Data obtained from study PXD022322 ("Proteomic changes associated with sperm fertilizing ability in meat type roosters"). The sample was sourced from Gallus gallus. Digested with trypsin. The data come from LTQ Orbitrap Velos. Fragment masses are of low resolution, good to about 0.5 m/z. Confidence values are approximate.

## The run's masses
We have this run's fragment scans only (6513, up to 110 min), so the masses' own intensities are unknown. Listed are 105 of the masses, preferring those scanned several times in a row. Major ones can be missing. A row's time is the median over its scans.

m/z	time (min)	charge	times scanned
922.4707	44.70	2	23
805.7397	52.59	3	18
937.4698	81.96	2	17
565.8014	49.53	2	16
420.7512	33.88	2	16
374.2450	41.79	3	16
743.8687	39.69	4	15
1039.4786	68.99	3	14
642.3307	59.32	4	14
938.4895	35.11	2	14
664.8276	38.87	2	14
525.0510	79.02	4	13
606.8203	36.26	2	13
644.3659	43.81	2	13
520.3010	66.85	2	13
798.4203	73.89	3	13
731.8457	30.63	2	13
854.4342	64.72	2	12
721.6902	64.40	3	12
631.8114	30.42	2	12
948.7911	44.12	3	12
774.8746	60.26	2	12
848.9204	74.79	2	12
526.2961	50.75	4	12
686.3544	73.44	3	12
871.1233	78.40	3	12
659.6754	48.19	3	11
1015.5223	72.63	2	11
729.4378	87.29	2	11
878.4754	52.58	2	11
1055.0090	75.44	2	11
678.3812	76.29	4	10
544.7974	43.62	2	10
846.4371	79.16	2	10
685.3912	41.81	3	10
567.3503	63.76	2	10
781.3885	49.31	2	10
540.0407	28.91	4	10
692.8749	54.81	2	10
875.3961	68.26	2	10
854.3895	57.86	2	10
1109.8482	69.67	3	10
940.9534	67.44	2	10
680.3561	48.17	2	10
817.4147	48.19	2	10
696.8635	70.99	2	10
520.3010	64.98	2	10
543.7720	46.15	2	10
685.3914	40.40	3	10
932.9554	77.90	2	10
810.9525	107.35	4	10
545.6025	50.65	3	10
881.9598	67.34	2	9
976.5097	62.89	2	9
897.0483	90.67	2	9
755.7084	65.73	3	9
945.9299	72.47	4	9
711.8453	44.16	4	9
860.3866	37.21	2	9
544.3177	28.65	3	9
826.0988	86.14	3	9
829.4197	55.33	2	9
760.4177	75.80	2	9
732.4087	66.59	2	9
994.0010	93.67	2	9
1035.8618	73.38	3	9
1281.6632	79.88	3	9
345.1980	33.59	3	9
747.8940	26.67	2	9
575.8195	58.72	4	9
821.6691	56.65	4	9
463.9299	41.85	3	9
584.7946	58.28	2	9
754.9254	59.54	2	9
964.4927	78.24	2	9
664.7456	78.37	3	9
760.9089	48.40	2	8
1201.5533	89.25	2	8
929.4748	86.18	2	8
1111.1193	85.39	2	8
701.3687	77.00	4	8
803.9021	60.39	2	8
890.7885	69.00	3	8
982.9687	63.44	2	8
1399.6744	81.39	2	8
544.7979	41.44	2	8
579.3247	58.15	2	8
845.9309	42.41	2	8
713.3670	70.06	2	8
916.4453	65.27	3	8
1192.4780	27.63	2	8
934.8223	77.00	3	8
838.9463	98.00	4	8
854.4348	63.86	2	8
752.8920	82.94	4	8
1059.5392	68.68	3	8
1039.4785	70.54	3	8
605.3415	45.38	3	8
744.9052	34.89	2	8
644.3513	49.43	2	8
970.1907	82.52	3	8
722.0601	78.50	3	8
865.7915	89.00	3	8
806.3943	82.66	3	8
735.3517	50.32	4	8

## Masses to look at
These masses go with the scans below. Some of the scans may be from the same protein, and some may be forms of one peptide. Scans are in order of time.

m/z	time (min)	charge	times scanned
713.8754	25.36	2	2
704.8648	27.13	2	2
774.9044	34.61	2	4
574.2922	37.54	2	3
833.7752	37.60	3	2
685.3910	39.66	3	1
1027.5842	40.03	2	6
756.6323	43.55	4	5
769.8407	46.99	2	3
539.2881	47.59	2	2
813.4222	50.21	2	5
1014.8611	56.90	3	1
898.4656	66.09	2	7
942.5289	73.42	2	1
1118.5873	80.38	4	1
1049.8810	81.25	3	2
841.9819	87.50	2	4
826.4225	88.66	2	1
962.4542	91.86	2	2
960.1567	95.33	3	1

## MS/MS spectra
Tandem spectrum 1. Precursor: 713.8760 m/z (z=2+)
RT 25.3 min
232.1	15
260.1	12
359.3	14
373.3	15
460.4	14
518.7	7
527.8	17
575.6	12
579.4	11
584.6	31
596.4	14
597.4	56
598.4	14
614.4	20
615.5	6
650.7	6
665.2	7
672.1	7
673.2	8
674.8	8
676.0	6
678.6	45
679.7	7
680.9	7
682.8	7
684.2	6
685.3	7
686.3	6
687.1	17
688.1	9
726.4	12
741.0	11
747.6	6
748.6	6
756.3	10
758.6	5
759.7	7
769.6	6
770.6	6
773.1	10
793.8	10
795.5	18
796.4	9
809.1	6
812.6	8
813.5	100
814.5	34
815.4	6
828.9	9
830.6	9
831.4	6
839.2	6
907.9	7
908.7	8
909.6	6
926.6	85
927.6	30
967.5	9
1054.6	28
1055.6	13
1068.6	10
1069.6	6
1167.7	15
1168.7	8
Assignment: C[+57.0215]VLKISEHTPSR (99%)
Protein: Fructose-bisphosphate aldolase (ALDOA, A0A8V0X091)
Peak labels: 813.5 [y7], 926.6 [y8], 597.4 [y5], 814.5 [y7 isotope], 584.6 [y10^2+], 927.6 [y8 isotope], 1054.6 [y9], 614.4 [b5], 795.5 [y7-18], 527.8 [y9^2+], 373.3 [b3], 1167.7 [y10], 232.1 [a2], 596.4 [b5-18], 598.4 [y5 isotope], 359.3 [y3], 460.4 [y4], 1055.6 [y9 isotope], 575.6 [y10-18^2+], 726.4 [y6], 260.1 [b2], 579.4 [y5-18], 1068.6 [b9], 830.6 [b7], 967.5 [b8], 812.6 [b7-18], 1168.7 [y10 isotope], 615.5 [b5 isotope], 1069.6 [b9 isotope], 831.4 [b7 isotope]

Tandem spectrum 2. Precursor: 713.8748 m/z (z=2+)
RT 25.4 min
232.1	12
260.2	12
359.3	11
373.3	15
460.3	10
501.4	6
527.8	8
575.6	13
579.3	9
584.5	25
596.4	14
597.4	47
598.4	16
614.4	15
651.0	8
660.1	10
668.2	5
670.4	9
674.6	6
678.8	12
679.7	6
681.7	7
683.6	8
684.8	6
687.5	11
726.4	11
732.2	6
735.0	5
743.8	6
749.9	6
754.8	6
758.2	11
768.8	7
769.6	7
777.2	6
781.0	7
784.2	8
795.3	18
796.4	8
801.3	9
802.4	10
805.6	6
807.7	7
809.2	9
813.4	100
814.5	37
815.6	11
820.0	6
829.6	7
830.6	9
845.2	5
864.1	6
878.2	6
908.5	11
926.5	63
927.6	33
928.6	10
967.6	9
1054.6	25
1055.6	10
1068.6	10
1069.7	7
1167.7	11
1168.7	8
The same precursor as scan 1 and at about the same time. Shared peaks include that scan's y5, y6, y7, y8, y9, y9^2+, y10 and y10^2+.
Assignment: C[+57.0215]VLKISEHTPSR (99%)
Protein: Fructose-bisphosphate aldolase (ALDOA, A0A8V0X091)
Peak labels: 813.4 [y7], 926.5 [y8], 597.4 [y5], 814.5 [y7 isotope], 927.6 [y8 isotope], 584.5 [y10^2+], 1054.6 [y9], 598.4 [y5 isotope], 373.3 [b3], 614.4 [b5], 596.4 [b5-18], 575.6 [y10-18^2+], 260.2 [b2], 232.1 [a2], 726.4 [y6], 359.3 [y3], 1167.7 [y10], 1068.6 [b9], 460.3 [y4], 1055.6 [y9 isotope], 967.6 [b8], 579.3 [y5-18], 830.6 [b7], 527.8 [y9^2+], 1168.7 [y10 isotope], 1069.7 [b9 isotope], 501.4 [b4]

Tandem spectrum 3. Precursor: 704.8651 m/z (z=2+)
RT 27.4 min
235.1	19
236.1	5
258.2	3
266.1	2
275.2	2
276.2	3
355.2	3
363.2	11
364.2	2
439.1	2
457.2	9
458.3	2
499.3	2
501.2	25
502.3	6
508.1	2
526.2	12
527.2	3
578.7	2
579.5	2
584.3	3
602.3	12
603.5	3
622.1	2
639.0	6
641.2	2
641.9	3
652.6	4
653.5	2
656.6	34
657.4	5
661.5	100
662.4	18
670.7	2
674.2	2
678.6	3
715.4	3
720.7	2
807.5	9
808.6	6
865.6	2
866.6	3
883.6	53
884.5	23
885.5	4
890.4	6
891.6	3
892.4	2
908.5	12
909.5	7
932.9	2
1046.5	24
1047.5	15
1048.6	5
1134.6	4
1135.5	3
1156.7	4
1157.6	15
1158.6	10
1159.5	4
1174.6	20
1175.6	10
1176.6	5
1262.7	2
Assignment: PHQYPALTPEQK (99%)
Protein: Fructose-bisphosphate aldolase (ALDOA, A0A8V0X091)
Peak labels: 883.6 [y8], 656.6 [y11^2+], 501.2 [y4], 1046.5 [y9], 884.5 [y8 isotope], 1174.6 [y10], 235.1 [b2], 1157.6 [y10-17], 1047.5 [y9 isotope], 526.2 [b4], 908.5 [b8], 602.3 [y5], 363.2 [b3], 1158.6 [y10-17 isotope], 1175.6 [y10 isotope], 807.5 [b7], 909.5 [b8 isotope], 890.4 [b8-18], 502.3 [y4 isotope], 1156.7 [y10-18], 1134.6 [b10], 603.5 [y5 isotope], 527.2 [b4 isotope], 1135.5 [b10 isotope], 715.4 [y6], 258.2 [y2-17], 584.3 [y5-18], 1262.7 [b11], 275.2 [y2], 364.2 [b3 isotope]

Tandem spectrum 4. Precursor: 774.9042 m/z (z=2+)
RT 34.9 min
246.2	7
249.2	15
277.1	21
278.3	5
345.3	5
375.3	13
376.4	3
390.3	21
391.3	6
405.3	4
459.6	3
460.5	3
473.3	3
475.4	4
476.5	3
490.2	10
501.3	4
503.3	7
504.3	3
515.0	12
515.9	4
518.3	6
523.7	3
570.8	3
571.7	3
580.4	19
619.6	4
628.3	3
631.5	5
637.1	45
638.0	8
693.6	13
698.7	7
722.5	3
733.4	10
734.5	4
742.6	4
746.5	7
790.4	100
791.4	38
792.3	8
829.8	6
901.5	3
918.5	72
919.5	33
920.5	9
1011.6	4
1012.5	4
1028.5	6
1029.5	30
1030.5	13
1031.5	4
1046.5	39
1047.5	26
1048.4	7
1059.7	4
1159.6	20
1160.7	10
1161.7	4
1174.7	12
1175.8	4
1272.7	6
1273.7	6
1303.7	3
Assignment: YLLIQKGNEDEAR (99%)
Protein: Solute carrier family 2, facilitated glucose transporter member 5 (SLC2A5, F1NVV4)
Peak labels: 790.4 [y7], 918.5 [y8], 637.1 [y11^2+], 1046.5 [y9], 791.4 [y7 isotope], 919.5 [y8 isotope], 1029.5 [y9-17], 1047.5 [y9 isotope], 277.1 [b2], 390.3 [b3], 1159.6 [y10], 580.4 [y10^2+], 249.2 [a2], 1030.5 [y9-17 isotope], 375.3 [y3], 693.6 [y12^2+], 1174.7 [b10], 515.0 [y9-18^2+], 490.2 [y4], 1160.7 [y10 isotope], 733.4 [y6], 503.3 [b4], 246.2 [y2], 1272.7 [y11], 1028.5 [y9-18], 1273.7 [y11 isotope], 391.3 [b3 isotope], 631.5 [b5], 1175.8 [b10 isotope], 475.4 [a4], 742.6 [b6-17], 734.5 [y6 isotope], 1059.7 [b9], 473.3 [y4-17], 1303.7 [b11], 504.3 [b4 isotope], 376.4 [y3 isotope], 901.5 [y8-17]

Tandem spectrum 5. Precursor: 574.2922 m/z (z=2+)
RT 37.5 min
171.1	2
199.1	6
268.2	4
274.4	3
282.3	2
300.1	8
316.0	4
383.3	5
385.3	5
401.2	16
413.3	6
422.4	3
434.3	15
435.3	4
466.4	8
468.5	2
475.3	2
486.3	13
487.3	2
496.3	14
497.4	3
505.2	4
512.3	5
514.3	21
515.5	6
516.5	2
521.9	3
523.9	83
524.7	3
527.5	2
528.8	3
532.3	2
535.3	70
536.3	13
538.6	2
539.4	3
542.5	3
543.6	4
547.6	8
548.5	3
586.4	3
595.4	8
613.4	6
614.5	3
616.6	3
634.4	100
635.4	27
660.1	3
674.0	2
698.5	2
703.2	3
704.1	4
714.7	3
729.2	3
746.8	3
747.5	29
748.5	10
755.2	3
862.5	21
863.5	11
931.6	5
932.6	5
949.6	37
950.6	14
Assignment: TPSDIVTC[+57.0215]VR (99%)
Protein: Ornithine aminotransferase (OAT, Q5ZJ29)
Peak labels: 634.4 [y5], 523.9 [y9^2+], 535.3 [y4], 949.6 [y8], 747.5 [y6], 635.4 [y5 isotope], 862.5 [y7], 514.3 [b5], 401.2 [b4], 434.3 [y3], 950.6 [y8 isotope], 496.3 [b5-18], 536.3 [y4 isotope], 486.3 [a5], 863.5 [y7 isotope], 748.5 [y6 isotope], 595.4 [b6-18], 515.5 [b5 isotope], 199.1 [b2], 613.4 [b6], 383.3 [b4-18], 931.6 [y8-18], 435.3 [y3 isotope], 268.2 [b3-18], 497.4 [b5-18 isotope], 274.4 [y2], 614.5 [b6 isotope], 475.3 [y8^2+], 171.1 [a2]

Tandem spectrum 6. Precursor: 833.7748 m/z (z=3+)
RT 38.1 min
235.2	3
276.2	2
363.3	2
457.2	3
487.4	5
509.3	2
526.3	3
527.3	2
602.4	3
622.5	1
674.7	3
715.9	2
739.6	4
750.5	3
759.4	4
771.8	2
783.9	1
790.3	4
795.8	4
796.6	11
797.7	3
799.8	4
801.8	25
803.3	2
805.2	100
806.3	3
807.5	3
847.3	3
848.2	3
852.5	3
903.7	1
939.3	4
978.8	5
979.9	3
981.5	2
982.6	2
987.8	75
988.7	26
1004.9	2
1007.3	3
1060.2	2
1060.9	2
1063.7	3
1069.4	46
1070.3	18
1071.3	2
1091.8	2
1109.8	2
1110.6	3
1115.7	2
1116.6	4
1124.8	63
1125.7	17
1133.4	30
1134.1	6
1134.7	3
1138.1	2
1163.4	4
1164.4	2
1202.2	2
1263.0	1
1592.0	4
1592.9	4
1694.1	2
Relative to scan 3, this peptide measures about 1090.59 Da heavier. Shared peaks include scan 3's b2, b3, b4 and b10. Moved by the same mass: scan 3's y4 to 1592.0 (y13 here).
Assignment: PHQYPALTPEQKQELHDIAKR (99%)
Protein: Fructose-bisphosphate aldolase (ALDOA, A0A8V0X091)
Peak labels: 987.8 [y17^2+], 1069.4 [y18^2+], 1133.4 [y19^2+], 801.8 [y20^3+], 796.6 [y13^2+], 487.4 [y4], 1116.6 [b10-18], 1592.0 [y13], 1592.9 [y13 isotope], 1163.4 [b20^2+], 939.3 [y16^2+], 852.5 [y7], 526.3 [b4], 1007.3 [b17^2+], 1063.7 [b18^2+], 602.4 [y5], 1134.7 [b10], 847.3 [y14^2+], 235.2 [b2], 1109.8 [y9], 981.5 [y8], 1060.2 [y18-18^2+], 363.3 [b3]

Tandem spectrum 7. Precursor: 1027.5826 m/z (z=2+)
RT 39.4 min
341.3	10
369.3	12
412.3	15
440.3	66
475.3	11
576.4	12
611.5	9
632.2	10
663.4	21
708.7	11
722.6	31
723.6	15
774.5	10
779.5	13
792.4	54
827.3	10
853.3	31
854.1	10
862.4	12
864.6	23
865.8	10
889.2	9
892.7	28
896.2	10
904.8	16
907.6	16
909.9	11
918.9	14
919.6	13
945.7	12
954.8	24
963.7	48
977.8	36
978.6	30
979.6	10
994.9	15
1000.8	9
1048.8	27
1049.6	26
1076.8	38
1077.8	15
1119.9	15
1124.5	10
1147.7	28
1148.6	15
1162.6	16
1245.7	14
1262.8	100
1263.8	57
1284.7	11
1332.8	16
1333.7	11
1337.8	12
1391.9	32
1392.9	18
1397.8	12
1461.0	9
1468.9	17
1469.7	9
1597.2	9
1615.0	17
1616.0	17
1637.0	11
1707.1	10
Assignment: RIVAPGKGILAADESTGSIAK (99%)
Protein: Fructose-bisphosphate aldolase (ALDOA, A0A8V0X091)
Peak labels: 1262.8 [b13], 440.3 [b4], 1263.8 [b13 isotope], 792.4 [y8], 1076.8 [b11], 977.8 [a10], 1391.9 [b14], 722.6 [b7], 1147.7 [b12], 892.7 [b9], 1048.8 [a11], 1049.6 [y11], 954.8 [b20^2+], 864.6 [a9], 663.4 [y7], 1392.9 [b14 isotope], 1615.0 [y17], 1616.0 [y17 isotope], 1332.8 [y14], 1162.6 [y12], 907.6 [y9], 412.3 [a4], 1148.6 [b12 isotope], 1119.9 [a12], 723.6 [b7 isotope], 1077.8 [b11 isotope], 779.5 [b8], 576.4 [y6], 369.3 [b3], 1333.7 [y14 isotope], 475.3 [y5], 1637.0 [b17], 341.3 [a3], 774.5 [y8-18], 1707.1 [b18-17], 1461.0 [y15 or b15-18]

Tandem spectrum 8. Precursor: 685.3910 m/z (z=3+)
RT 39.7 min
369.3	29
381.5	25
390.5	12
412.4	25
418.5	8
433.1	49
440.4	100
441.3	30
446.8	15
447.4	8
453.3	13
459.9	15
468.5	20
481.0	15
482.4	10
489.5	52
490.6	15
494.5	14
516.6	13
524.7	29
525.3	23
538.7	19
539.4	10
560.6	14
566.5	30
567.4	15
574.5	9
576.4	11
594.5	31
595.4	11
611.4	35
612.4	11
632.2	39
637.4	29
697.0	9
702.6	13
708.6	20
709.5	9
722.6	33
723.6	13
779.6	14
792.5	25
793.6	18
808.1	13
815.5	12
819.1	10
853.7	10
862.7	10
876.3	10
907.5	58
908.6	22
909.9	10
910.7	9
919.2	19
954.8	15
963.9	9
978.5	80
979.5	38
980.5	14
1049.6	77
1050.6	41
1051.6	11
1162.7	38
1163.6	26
Same neutral mass as scan 7, at another charge and at about the same time. The peaks in common include scan 7's b7, b8, b20^2+, y6, y8, y9, y11 and y12.
Assignment: RIVAPGKGILAADESTGSIAK (99%)
Protein: Fructose-bisphosphate aldolase (ALDOA, A0A8V0X091)
Peak labels: 440.4 [b4], 978.5 [y10], 1049.6 [y11], 907.5 [y9], 489.5 [y10^2+], 1050.6 [y11 isotope], 632.2 [b13^2+], 1162.7 [y12], 979.5 [y10 isotope], 722.6 [b7], 594.5 [b6], 441.3 [b4 isotope], 369.3 [b3], 1163.6 [y12 isotope], 792.5 [y8], 525.3 [y11^2+], 908.6 [y9 isotope], 919.2 [b19^2+], 446.8 [b9^2+], 954.8 [b20^2+], 779.6 [b8], 494.5 [b10-18^2+], 808.1 [y17^2+], 723.6 [b7 isotope], 390.5 [b8^2+], 595.4 [b6 isotope], 576.4 [y6], 862.7 [b18^2+], 819.1 [b17^2+], 574.5 [b12^2+], 418.5 [y4]

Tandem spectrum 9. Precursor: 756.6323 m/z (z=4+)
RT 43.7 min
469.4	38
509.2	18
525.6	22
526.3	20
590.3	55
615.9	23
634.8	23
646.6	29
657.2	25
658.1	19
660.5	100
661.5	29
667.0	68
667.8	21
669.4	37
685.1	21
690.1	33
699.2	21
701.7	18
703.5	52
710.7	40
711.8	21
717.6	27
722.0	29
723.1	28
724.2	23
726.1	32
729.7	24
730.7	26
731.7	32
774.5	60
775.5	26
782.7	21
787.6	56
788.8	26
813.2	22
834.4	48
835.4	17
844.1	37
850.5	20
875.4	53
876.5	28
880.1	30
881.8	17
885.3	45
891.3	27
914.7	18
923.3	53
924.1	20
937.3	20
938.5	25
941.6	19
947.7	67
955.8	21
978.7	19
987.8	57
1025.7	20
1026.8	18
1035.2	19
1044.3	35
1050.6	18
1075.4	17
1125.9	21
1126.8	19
Assignment: ALSDHHIYLEGTLLKPNM[+15.9949]VTAGHSC[+71.0371]TK (70%)
Protein: Fructose-bisphosphate aldolase (ALDOA, A0A8V0X091), if the peptide is right
Peak labels: 667.0 [y12^2+], 774.5 [y7 or b7], 987.8 [y18^2+], 787.6 [y14^2+], 590.3 [b10^2+], 875.4 [y8], 923.3 [y17^2+], 703.5 [y6], 834.4 [y22^3+], 469.4 [b8^2+], 669.4 [b12^2+], 844.1 [y15^2+], 1044.3 [y19^2+], 726.1 [b13^2+], 880.1 [y23^3+], 876.5 [y8 isotope], 782.7 [b14^2+], 1125.9 [y20^2+ or b20^2+], 1025.7 [b18^2+], 1050.6 [b9], 509.2 [y4], 1075.4 [b19^2+]

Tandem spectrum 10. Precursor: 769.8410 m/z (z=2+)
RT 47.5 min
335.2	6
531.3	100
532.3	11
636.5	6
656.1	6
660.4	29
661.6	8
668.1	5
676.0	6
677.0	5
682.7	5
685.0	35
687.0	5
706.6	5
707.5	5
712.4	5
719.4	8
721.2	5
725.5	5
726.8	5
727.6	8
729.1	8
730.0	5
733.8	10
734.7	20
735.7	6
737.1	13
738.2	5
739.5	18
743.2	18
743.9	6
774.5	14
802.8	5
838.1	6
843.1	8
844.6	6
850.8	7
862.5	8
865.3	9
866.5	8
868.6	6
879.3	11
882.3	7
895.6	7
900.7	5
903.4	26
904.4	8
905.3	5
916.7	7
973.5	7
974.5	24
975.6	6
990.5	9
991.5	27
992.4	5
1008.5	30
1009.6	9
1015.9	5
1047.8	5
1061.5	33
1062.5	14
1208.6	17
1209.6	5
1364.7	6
Assignment: GLC[+57.0215]FSAENEPVC[+57.0215]R (99%)
Protein: Carbonic anhydrase 2 (CA2, P07630)
Peak labels: 531.3 [y4], 685.0 [y11^2+], 1061.5 [y9], 1008.5 [b9], 660.4 [y5], 991.5 [b9-17], 903.4 [y7], 974.5 [y8], 1208.6 [y10], 774.5 [y6], 1062.5 [y9 isotope], 532.3 [y4 isotope], 879.3 [b8], 1009.6 [b9 isotope], 990.5 [b9-18], 661.6 [y5 isotope], 904.4 [y7 isotope], 862.5 [b8-17], 975.6 [y8 isotope], 1364.7 [b12], 335.2 [y2], 1209.6 [y10 isotope], 992.4 [b9-17 isotope]

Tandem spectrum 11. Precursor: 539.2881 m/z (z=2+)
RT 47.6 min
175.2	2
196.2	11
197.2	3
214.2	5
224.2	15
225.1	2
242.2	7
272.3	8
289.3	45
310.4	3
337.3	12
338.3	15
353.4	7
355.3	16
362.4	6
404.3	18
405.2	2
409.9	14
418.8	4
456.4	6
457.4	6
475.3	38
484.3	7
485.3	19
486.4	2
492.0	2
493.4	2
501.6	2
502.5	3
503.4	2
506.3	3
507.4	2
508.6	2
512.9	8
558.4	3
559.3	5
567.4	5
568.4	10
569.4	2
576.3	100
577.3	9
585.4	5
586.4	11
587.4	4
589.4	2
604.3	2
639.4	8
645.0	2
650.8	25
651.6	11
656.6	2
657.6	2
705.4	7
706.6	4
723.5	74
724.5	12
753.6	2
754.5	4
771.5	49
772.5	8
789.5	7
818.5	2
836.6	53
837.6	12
Assignment: QLLFTADNR (99%)
Protein: Fructose-bisphosphate aldolase (ALDOA, A0A8V0X091)
Peak labels: 576.3 [y5], 723.5 [y6], 836.6 [y7], 771.5 [b7-18], 289.3 [y2], 475.3 [y4], 485.3 [b4-17], 404.3 [y3], 355.3 [b3], 224.2 [b2-18], 338.3 [b3-17], 409.9 [y7-18^2+], 337.3 [b3-18], 724.5 [y6 isotope], 837.6 [y7 isotope], 586.4 [b5-17], 577.3 [y5 isotope], 272.3 [y2-17], 789.5 [b7], 242.2 [b2], 484.3 [b4-18], 705.4 [y6-18], 214.2 [a2], 559.3 [y5-17], 585.4 [b5-18], 418.8 [y7^2+], 706.6 [y6-18 isotope], 587.4 [b5-17 isotope], 558.4 [y5-18], 502.5 [b4], 486.4 [b4-17 isotope], 818.5 [y7-18], 405.2 [y3 isotope], 175.2 [y1]

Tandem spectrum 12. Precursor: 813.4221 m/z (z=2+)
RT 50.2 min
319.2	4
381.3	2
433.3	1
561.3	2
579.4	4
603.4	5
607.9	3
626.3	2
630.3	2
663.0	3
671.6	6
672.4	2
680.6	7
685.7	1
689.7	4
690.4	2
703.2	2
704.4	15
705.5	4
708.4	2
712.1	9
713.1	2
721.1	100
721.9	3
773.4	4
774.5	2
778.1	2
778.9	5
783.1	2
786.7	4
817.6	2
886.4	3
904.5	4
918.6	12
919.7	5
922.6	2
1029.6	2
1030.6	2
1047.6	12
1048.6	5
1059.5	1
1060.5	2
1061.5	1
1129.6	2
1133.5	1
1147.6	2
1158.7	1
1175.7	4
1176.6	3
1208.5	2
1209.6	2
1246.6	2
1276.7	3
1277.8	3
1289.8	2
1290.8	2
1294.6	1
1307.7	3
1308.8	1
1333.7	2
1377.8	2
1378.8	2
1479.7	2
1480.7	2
Assignment: TFTTQETITNAVTAK (99%)
Protein: Glucose-6-phosphate isomerase (GPI, A0A8V0XXA9)
Peak labels: 704.4 [y7], 918.6 [y9], 1047.6 [y10], 1048.6 [y10 isotope], 919.7 [y9 isotope], 603.4 [y6], 579.4 [b5], 904.5 [b8-18], 1175.7 [y11], 705.5 [y7 isotope], 319.2 [y3], 1307.7 [b12], 1276.7 [y12], 1277.8 [y12 isotope], 1176.6 [y11 isotope], 1290.8 [b12-17], 1480.7 [b14 isotope], 1479.7 [b14], 1308.8 [b12 isotope]

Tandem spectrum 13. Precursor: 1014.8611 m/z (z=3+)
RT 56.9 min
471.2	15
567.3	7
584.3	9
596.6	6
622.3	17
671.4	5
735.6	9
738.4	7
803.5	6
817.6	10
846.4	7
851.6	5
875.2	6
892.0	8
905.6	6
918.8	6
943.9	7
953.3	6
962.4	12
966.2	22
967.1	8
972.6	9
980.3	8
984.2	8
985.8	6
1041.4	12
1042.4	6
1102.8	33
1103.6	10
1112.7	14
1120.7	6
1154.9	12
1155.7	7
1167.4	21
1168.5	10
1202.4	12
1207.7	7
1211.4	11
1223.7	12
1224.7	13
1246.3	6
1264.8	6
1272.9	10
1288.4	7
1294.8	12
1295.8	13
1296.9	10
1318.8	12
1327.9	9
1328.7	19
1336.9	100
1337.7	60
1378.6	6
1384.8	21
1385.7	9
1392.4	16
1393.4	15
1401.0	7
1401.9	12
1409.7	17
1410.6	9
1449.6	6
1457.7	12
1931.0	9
Assignment: KIEPELESDAPVTSHDSSTNGLISFIKK (99%)
Protein: Glucose-6-phosphate isomerase (GPI, A0A8V0XXA9)
Peak labels: 1336.9 [y25^2+], 1102.8 [y21^2+], 966.2 [y18^2+ or b27^3+], 1384.8 [b26^2+], 1167.4 [y22^2+], 1409.7 [y13 or b13], 622.3 [y5], 1223.7 [y23^2+], 1457.7 [y27^2+], 1154.9 [b22^2+], 962.4 [b18^2+], 1294.8 [y12], 1041.4 [b9], 1211.4 [b23^2+], 817.6 [y15^2+ or b15^2+], 735.6 [y6 or y21^3+], 1931.0 [y18], 1288.4 [y24^2+], 1401.0 [y26^2+], 1207.7 [y11], 1120.7 [y10], 875.2 [b16^2+], 905.6 [y8], 1042.4 [b9 isotope]

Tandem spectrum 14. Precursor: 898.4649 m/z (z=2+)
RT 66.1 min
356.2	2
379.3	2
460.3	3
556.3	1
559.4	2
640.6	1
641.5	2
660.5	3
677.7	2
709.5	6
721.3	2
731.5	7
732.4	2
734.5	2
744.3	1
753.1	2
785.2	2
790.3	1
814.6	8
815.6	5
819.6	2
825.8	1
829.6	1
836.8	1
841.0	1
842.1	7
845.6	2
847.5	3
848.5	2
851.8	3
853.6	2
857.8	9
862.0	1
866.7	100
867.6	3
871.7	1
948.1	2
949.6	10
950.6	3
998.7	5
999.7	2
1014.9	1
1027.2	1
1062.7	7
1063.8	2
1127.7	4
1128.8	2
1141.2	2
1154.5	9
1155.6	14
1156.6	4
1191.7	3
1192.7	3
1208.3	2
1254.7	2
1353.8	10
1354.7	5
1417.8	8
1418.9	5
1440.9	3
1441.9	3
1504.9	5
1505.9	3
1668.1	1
Assignment: KYSPEEIAM[+15.9949]ATVTALR (99%)
Protein: Fructose-bisphosphate aldolase (ALDOA, A0A8V0X091)
Peak labels: 949.6 [y9], 1417.8 [y13], 1062.7 [y10], 731.5 [y7], 709.5 [y13^2+], 1504.9 [y14], 1418.9 [y13 isotope], 660.5 [y6], 460.3 [y4], 847.5 [b7], 950.6 [y9 isotope], 1191.7 [y11], 1505.9 [y14 isotope], 734.5 [b6], 559.4 [y5], 1063.8 [y10 isotope], 753.1 [y14^2+], 379.3 [b3], 848.5 [b7 isotope], 732.4 [y7 isotope]

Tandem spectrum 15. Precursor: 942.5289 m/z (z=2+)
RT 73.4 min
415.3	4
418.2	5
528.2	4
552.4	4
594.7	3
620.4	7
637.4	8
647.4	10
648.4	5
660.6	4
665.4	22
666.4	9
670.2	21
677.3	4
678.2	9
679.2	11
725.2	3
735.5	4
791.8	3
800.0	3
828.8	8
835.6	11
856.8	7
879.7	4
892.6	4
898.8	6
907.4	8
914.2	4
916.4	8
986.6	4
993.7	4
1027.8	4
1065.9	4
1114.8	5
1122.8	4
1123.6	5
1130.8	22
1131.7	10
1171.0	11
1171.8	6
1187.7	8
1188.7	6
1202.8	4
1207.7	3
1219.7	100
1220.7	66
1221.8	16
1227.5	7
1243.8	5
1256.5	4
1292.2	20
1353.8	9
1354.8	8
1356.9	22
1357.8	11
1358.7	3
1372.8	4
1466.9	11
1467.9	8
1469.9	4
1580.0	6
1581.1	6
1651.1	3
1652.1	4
Assignment: TLAELHPETTLFIIASK (99%)
Protein: Glucose-6-phosphate isomerase (GPI, A0A8V0XXA9)
Peak labels: 1219.7 [y11], 1220.7 [y11 isotope], 665.4 [b6], 1356.9 [y12], 670.2 [y12-18^2+], 835.6 [y15^2+], 1466.9 [b13], 679.2 [y12^2+], 1357.8 [y12 isotope], 647.4 [b6-18], 1353.8 [b12], 666.4 [b6 isotope], 637.4 [a6], 1354.8 [b12 isotope], 1467.9 [b13 isotope], 1580.0 [b14], 418.2 [y4], 993.7 [y9], 1652.1 [y15-18], 415.3 [b4], 1122.8 [y10], 1469.9 [y13], 1202.8 [y11-17], 892.6 [y8], 528.2 [b5], 735.5 [y13^2+], 1651.1 [b15], 800.0 [y14^2+]

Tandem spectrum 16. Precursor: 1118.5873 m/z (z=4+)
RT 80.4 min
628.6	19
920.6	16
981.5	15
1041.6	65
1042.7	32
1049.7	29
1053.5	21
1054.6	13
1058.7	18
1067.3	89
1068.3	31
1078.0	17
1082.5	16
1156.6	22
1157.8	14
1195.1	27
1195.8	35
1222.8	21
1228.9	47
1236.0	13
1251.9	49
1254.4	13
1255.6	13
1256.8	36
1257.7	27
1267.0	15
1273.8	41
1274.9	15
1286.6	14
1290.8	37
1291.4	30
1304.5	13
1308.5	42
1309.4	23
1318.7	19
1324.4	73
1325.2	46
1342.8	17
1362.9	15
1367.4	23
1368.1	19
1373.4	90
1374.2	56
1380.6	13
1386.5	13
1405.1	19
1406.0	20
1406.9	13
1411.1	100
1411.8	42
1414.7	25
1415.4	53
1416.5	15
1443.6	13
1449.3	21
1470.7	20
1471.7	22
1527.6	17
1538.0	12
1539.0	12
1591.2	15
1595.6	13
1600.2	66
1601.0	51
Assignment: QLLFTADNRVDPC[+57.0215]IGGVILFHETLYQKADDGRPFPQVIK (99%)
Protein: Fructose-bisphosphate aldolase (ALDOA, A0A8V0X091)
Peak labels: 1411.1 [y37^3+], 1373.4 [y36^3+], 1324.4 [y35^3+], 1600.2 [y28^2+], 1041.6 [y9], 1251.9 [y21^2+], 1308.5 [y22^2+], 1273.8 [b11], 1042.7 [y9 isotope], 1195.1 [y20^2+], 1414.7 [y25^2+], 1156.6 [y10], 1471.7 [y26^2+], 1470.7 [y13], 1342.8 [y12], 981.5 [y26^3+], 1274.9 [b11 isotope], 1157.8 [y10 isotope], 1386.5 [y24^2+]

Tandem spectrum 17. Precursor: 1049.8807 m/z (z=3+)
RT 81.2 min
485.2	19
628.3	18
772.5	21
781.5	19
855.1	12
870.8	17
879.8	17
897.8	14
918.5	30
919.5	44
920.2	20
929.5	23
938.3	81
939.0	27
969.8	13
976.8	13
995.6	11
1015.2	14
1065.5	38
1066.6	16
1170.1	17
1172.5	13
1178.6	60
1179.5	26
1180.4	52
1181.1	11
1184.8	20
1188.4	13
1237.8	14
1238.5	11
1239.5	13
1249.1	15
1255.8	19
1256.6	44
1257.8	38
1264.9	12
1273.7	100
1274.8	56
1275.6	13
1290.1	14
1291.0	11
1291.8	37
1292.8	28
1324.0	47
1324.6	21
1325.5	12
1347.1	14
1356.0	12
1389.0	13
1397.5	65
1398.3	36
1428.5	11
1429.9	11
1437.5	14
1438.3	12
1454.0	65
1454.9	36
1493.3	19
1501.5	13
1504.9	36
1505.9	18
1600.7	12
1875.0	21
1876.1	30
Relative to scan 16, the neutral mass is about 1323.70 Da lighter. The peaks in common include that scan's b11. Shifted by that mass, divided by the ion's charge: that scan's y28^2+ to 938.3 (y16^2+ here), y37^3+ to 969.8 (y25^3+ here).
Assignment: QLLFTADNRVDPC[+57.0215]IGGVILFHETLYQK (99%)
Protein: Fructose-bisphosphate aldolase (ALDOA, A0A8V0X091)
Peak labels: 1273.7 [b11], 938.3 [y16^2+], 1454.0 [y25^2+], 1397.5 [y24^2+], 1178.6 [y9], 1274.8 [b11 isotope], 1180.4 [y20^2+], 1324.0 [y23^2+], 1256.6 [b11-17], 1257.8 [b11-17 isotope], 1065.5 [y8], 1291.8 [y10], 1504.9 [y13], 1876.1 [y16 isotope], 918.5 [y7], 1292.8 [y10 isotope], 1179.5 [y9 isotope], 1875.0 [y16], 772.5 [b7-17], 920.2 [b17-18^2+], 485.2 [b4-17], 781.5 [y6], 1505.9 [y13 isotope], 879.8 [b16^2+], 1066.6 [y8 isotope], 1249.1 [b22^2+], 1237.8 [y21^2+], 1437.5 [b25^2+], 1501.5 [b26^2+ or y26-18^2+], 969.8 [y25^3+], 976.8 [b18-18^2+], 1356.0 [b24^2+], 995.6 [y17^2+], 1428.5 [b25-18^2+], 1429.9 [y12-18]

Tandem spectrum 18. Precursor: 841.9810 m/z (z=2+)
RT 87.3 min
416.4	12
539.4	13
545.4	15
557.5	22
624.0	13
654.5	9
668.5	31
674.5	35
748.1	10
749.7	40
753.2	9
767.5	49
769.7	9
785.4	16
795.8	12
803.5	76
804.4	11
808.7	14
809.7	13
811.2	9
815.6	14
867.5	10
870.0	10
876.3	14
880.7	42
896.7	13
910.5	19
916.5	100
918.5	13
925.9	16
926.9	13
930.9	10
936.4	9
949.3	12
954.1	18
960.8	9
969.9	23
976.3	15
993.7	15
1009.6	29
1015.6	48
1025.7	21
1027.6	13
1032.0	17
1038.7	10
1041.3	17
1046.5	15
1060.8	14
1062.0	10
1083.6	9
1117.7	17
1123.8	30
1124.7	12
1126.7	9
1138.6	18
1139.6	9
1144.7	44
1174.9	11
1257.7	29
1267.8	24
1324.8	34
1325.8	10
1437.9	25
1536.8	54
Assignment: VALAALEVIEEEGLVK (99%)
Protein: Ornithine aminotransferase (OAT, Q5ZJ29)
Peak labels: 916.5 [y8], 803.5 [y7], 1536.8 [b15], 767.5 [b8], 1015.6 [y9], 1144.7 [y10], 880.7 [b9], 674.5 [y6], 1324.8 [b13], 668.5 [b7], 1257.7 [y11], 1009.6 [b10], 1437.9 [b14], 1267.8 [b12], 1138.6 [b11], 785.4 [y7-18], 545.4 [y5], 539.4 [b6], 416.4 [y4], 804.4 [y7 isotope], 1325.8 [b13 isotope], 1126.7 [y10-18], 1139.6 [b11 isotope]

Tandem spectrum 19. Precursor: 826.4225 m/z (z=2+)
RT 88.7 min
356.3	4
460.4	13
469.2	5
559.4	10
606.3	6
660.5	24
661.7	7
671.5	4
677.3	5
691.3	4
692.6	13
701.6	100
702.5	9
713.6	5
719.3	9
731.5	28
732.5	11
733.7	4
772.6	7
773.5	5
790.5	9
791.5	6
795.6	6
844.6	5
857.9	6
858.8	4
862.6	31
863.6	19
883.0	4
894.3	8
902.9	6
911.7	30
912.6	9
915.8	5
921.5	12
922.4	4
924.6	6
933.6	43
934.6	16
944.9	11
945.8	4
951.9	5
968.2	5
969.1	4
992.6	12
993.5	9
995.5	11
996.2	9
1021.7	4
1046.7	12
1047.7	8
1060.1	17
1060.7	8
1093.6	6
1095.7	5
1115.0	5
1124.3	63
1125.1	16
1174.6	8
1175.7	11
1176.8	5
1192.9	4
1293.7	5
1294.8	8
Compared with scan 14, the neutral mass is about 144.08 Da lighter. The peaks in common include scan 14's y4, y5, y6 and y7.
Assignment: YSPEEIAMATVTALR (99%)
Protein: Fructose-bisphosphate aldolase (ALDOA, A0A8V0X091)
Peak labels: 701.6 [y13^2+], 933.6 [y9], 862.6 [y8], 731.5 [y7], 660.5 [y6], 863.6 [y8 isotope], 934.6 [y9 isotope], 692.6 [y13-18^2+], 460.4 [y4], 1046.7 [y10], 921.5 [b8], 992.6 [b9], 732.5 [y7 isotope], 1175.7 [y11], 559.4 [y5], 790.5 [b7], 719.3 [b6], 993.5 [b9 isotope], 1174.6 [b11-18], 1047.7 [y10 isotope], 661.7 [y6 isotope], 791.5 [b7 isotope], 1093.6 [b10], 606.3 [b5], 1293.7 [b12], 713.6 [y7-18], 1176.8 [y11 isotope], 844.6 [y8-18], 922.4 [b8 isotope]

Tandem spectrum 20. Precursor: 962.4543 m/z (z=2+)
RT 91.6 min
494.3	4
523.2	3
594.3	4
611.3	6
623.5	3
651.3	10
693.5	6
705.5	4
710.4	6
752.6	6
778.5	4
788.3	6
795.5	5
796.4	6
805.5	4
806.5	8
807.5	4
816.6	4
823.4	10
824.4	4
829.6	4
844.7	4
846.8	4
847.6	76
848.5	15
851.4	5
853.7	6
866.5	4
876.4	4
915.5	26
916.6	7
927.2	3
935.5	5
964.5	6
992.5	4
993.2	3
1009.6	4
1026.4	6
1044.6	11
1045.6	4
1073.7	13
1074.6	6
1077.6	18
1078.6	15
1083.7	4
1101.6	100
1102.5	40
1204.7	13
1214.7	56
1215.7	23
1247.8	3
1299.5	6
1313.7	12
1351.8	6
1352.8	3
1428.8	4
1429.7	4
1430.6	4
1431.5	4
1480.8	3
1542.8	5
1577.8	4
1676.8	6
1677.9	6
Assignment: AFYNDVLGEYEEFVTK (99%)
Protein: Ornithine aminotransferase (OAT, Q5ZJ29)
Peak labels: 1101.6 [y9], 1214.7 [y10], 1102.5 [y9 isotope], 915.5 [y7], 1215.7 [y10 isotope], 1313.7 [y11], 1044.6 [y8], 823.4 [b7], 806.5 [b7-17], 916.6 [y7 isotope], 752.6 [y6], 693.5 [b6-17], 710.4 [b6], 1677.9 [b14 isotope], 1026.4 [y8-18], 1676.8 [b14], 611.3 [b5], 1542.8 [y13], 795.5 [a7], 807.5 [b7-17 isotope], 1009.6 [b9], 594.3 [b5-17], 494.3 [y4], 1430.6 [b12], 1577.8 [b13], 1045.6 [y8 isotope], 1429.7 [y12 isotope], 805.5 [b7-18], 992.5 [b9-17], 1431.5 [b12 isotope], 824.4 [b7 isotope], 1428.8 [y12], 623.5 [y5]

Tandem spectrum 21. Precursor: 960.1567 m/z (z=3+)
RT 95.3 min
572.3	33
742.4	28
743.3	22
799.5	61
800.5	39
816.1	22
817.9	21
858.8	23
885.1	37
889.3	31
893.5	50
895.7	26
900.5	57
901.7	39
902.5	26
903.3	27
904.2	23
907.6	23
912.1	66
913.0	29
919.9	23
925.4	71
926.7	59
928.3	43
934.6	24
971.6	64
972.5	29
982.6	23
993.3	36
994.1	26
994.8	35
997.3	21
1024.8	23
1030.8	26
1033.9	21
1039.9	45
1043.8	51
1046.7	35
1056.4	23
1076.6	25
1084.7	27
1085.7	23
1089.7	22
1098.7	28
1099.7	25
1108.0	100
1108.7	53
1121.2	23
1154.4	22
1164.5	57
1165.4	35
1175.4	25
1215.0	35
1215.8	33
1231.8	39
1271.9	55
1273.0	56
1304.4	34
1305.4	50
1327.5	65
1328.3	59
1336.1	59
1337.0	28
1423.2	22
Assignment: AHQNTLEVYPSFLFFLATGGIYHPR (99%)
Protein: Glutathione S-transferase 3, mitochondrial (MGST3, A0A8V0Y9R9)
Peak labels: 1108.0 [y19^2+], 912.1 [y16^2+], 971.6 [y9], 799.5 [y7], 1336.1 [y23^2+], 1164.5 [y20^2+], 900.5 [y8], 1271.9 [y22^2+], 893.5 [b8], 1231.8 [y11], 901.7 [y8 isotope], 800.5 [y7 isotope], 1215.0 [y21^2+], 1304.4 [b23^2+], 572.3 [y4], 972.5 [y9 isotope], 1098.7 [y19-18^2+], 742.4 [y6], 1084.7 [y10], 1085.7 [y10 isotope], 1154.4 [b21^2+]

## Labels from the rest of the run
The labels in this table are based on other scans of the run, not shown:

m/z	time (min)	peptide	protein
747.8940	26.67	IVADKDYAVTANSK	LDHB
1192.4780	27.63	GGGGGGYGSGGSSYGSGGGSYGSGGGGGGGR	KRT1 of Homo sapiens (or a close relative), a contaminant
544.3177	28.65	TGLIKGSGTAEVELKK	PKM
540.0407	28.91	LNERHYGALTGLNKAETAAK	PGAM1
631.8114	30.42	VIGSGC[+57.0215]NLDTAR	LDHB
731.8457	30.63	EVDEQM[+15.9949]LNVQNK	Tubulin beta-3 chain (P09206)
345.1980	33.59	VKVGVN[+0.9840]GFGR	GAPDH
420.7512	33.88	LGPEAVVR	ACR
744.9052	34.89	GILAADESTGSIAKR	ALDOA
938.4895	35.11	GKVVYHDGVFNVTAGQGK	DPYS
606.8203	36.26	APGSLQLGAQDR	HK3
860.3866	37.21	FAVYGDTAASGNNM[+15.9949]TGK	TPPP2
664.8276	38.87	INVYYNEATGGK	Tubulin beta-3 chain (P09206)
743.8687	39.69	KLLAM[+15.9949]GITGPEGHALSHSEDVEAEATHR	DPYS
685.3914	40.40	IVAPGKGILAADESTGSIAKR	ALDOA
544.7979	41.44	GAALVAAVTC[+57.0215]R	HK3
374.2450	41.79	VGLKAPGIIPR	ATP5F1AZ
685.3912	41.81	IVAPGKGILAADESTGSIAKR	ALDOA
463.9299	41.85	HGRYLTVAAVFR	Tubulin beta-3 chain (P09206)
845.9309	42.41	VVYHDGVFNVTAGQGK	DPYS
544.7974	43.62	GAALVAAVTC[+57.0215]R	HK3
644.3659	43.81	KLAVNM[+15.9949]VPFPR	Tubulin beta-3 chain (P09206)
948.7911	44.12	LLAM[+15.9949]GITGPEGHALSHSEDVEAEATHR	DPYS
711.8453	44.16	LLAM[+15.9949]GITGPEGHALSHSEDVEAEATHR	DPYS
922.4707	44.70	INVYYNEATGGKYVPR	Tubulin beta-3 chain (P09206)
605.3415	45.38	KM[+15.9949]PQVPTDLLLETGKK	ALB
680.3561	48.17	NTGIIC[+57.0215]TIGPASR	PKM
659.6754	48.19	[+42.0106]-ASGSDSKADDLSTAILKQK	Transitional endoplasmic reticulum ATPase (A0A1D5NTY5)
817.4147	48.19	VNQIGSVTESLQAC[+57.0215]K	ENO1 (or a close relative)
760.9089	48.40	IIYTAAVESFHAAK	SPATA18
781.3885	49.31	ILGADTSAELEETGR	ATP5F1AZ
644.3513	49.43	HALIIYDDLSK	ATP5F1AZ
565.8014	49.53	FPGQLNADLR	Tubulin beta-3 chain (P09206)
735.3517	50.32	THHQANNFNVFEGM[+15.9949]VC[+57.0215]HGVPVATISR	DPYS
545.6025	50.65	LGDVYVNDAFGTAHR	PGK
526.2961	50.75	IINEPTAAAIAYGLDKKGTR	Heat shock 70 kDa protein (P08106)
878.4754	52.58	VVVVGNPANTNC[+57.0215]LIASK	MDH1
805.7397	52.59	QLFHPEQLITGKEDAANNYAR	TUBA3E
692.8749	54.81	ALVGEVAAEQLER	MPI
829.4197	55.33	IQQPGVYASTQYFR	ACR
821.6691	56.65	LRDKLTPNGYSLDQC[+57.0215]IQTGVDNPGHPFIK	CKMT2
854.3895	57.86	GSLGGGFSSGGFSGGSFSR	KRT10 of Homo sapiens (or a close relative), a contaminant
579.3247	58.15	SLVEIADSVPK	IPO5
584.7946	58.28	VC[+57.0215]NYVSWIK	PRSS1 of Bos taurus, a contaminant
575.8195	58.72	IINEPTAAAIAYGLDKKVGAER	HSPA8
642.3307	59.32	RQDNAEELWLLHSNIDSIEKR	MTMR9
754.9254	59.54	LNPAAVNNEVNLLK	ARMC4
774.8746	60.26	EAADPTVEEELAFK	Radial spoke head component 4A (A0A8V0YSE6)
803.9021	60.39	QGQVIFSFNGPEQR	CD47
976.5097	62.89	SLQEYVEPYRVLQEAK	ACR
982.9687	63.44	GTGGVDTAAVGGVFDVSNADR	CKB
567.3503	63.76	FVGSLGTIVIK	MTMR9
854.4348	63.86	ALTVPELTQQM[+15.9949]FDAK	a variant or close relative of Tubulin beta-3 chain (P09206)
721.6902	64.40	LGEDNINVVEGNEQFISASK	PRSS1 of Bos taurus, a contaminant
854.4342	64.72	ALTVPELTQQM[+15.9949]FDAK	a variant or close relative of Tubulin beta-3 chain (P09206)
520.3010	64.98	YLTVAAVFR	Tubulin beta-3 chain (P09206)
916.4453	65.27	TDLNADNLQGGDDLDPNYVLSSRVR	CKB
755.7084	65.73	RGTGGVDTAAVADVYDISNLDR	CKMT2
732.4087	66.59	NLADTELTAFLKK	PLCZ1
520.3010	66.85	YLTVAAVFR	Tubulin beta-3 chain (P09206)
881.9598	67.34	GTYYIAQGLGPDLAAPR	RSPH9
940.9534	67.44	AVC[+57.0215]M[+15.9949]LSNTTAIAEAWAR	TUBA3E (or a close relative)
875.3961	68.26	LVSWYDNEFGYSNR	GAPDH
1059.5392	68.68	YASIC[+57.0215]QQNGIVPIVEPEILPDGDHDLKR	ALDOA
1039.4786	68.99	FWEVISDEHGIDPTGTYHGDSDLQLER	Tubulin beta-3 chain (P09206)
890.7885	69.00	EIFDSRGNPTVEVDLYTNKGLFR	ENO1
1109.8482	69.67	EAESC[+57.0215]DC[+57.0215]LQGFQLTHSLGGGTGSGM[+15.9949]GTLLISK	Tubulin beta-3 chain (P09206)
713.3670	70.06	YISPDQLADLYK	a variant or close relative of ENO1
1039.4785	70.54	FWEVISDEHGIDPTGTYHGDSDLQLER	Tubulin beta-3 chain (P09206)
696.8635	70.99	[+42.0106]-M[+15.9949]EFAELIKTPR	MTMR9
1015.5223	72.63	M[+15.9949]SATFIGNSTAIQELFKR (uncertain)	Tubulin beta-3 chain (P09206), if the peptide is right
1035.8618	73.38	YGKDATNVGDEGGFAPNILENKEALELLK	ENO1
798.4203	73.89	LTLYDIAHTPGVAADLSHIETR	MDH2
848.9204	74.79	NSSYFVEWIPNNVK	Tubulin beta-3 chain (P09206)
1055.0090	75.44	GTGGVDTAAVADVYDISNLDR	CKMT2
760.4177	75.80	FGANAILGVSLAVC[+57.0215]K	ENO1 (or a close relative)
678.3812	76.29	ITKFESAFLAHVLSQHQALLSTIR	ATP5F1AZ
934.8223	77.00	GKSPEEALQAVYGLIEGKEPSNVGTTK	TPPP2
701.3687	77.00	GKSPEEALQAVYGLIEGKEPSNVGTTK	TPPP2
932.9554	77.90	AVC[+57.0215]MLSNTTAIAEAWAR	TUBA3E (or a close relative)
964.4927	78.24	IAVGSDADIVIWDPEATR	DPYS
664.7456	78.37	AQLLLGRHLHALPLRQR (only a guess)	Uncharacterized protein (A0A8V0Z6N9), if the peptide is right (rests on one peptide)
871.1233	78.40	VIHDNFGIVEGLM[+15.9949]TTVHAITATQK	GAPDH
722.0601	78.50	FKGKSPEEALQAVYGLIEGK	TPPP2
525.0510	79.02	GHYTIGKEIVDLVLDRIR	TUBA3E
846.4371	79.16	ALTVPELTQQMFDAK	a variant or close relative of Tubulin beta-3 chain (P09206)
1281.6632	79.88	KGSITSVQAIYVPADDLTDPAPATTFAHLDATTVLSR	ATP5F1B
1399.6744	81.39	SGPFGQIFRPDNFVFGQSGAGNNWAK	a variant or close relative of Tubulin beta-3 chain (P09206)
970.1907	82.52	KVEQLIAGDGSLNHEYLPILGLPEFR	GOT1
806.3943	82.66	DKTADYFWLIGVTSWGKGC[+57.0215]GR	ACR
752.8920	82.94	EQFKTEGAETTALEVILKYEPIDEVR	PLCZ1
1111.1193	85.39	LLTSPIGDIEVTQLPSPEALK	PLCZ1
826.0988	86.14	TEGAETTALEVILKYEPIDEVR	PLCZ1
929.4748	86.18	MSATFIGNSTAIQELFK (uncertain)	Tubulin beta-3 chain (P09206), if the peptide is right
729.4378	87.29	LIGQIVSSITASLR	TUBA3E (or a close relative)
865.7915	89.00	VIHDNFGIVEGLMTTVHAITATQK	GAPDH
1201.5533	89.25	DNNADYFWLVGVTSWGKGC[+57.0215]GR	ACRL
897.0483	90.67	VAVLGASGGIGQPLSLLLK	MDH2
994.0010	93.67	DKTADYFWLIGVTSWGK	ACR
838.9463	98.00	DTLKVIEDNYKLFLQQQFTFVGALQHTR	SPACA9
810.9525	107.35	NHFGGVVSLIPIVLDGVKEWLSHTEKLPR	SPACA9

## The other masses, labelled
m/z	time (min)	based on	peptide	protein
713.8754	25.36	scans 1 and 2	C[+57.0215]VLKISEHTPSR	ALDOA
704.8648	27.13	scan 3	PHQYPALTPEQK	ALDOA
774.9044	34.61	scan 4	YLLIQKGNEDEAR	SLC2A5
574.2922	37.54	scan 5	TPSDIVTC[+57.0215]VR	OAT
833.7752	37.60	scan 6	PHQYPALTPEQKQELHDIAKR	ALDOA
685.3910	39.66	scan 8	RIVAPGKGILAADESTGSIAK	ALDOA
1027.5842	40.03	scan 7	RIVAPGKGILAADESTGSIAK	ALDOA
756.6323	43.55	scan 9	ALSDHHIYLEGTLLKPNM[+15.9949]VTAGHSC[+71.0371]TK (uncertain)	ALDOA, if the peptide is right
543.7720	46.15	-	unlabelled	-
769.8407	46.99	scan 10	GLC[+57.0215]FSAENEPVC[+57.0215]R	CA2
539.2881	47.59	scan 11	QLLFTADNR	ALDOA
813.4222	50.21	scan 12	TFTTQETITNAVTAK	GPI
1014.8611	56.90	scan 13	KIEPELESDAPVTSHDSSTNGLISFIKK	GPI
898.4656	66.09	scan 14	KYSPEEIAM[+15.9949]ATVTALR	ALDOA
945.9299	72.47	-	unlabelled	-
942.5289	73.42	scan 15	TLAELHPETTLFIIASK	GPI
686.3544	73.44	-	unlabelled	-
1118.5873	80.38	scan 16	QLLFTADNRVDPC[+57.0215]IGGVILFHETLYQKADDGRPFPQVIK	ALDOA
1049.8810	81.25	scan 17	QLLFTADNRVDPC[+57.0215]IGGVILFHETLYQK	ALDOA
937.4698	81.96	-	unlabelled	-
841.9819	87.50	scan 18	VALAALEVIEEEGLVK	OAT
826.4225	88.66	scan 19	YSPEEIAMATVTALR	ALDOA
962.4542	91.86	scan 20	AFYNDVLGEYEEFVTK	OAT
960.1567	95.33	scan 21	AHQNTLEVYPSFLFFLATGGIYHPR	MGST3

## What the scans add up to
- Scans 1, 2, 3, 6, 7, 8, 11, 14, 16, 17 and 19: 9 peptides of Fructose-bisphosphate aldolase (ALDOA, A0A8V0X091). These scans cover residues 2-42, 61-99, 150-161 and 243-258 of its 300 residues. Scan 9 may belong here too.
- Scans 5, 18 and 20: 3 peptides of Ornithine aminotransferase (OAT, Q5ZJ29). These scans cover residues 114-129, 332-347 and 363-372 of its 439 residues.
- Scans 12, 13 and 15: 3 peptides of Glucose-6-phosphate isomerase (GPI, A0A8V0XXA9). These scans cover residues 194-225 and 526-553 of its 556 residues.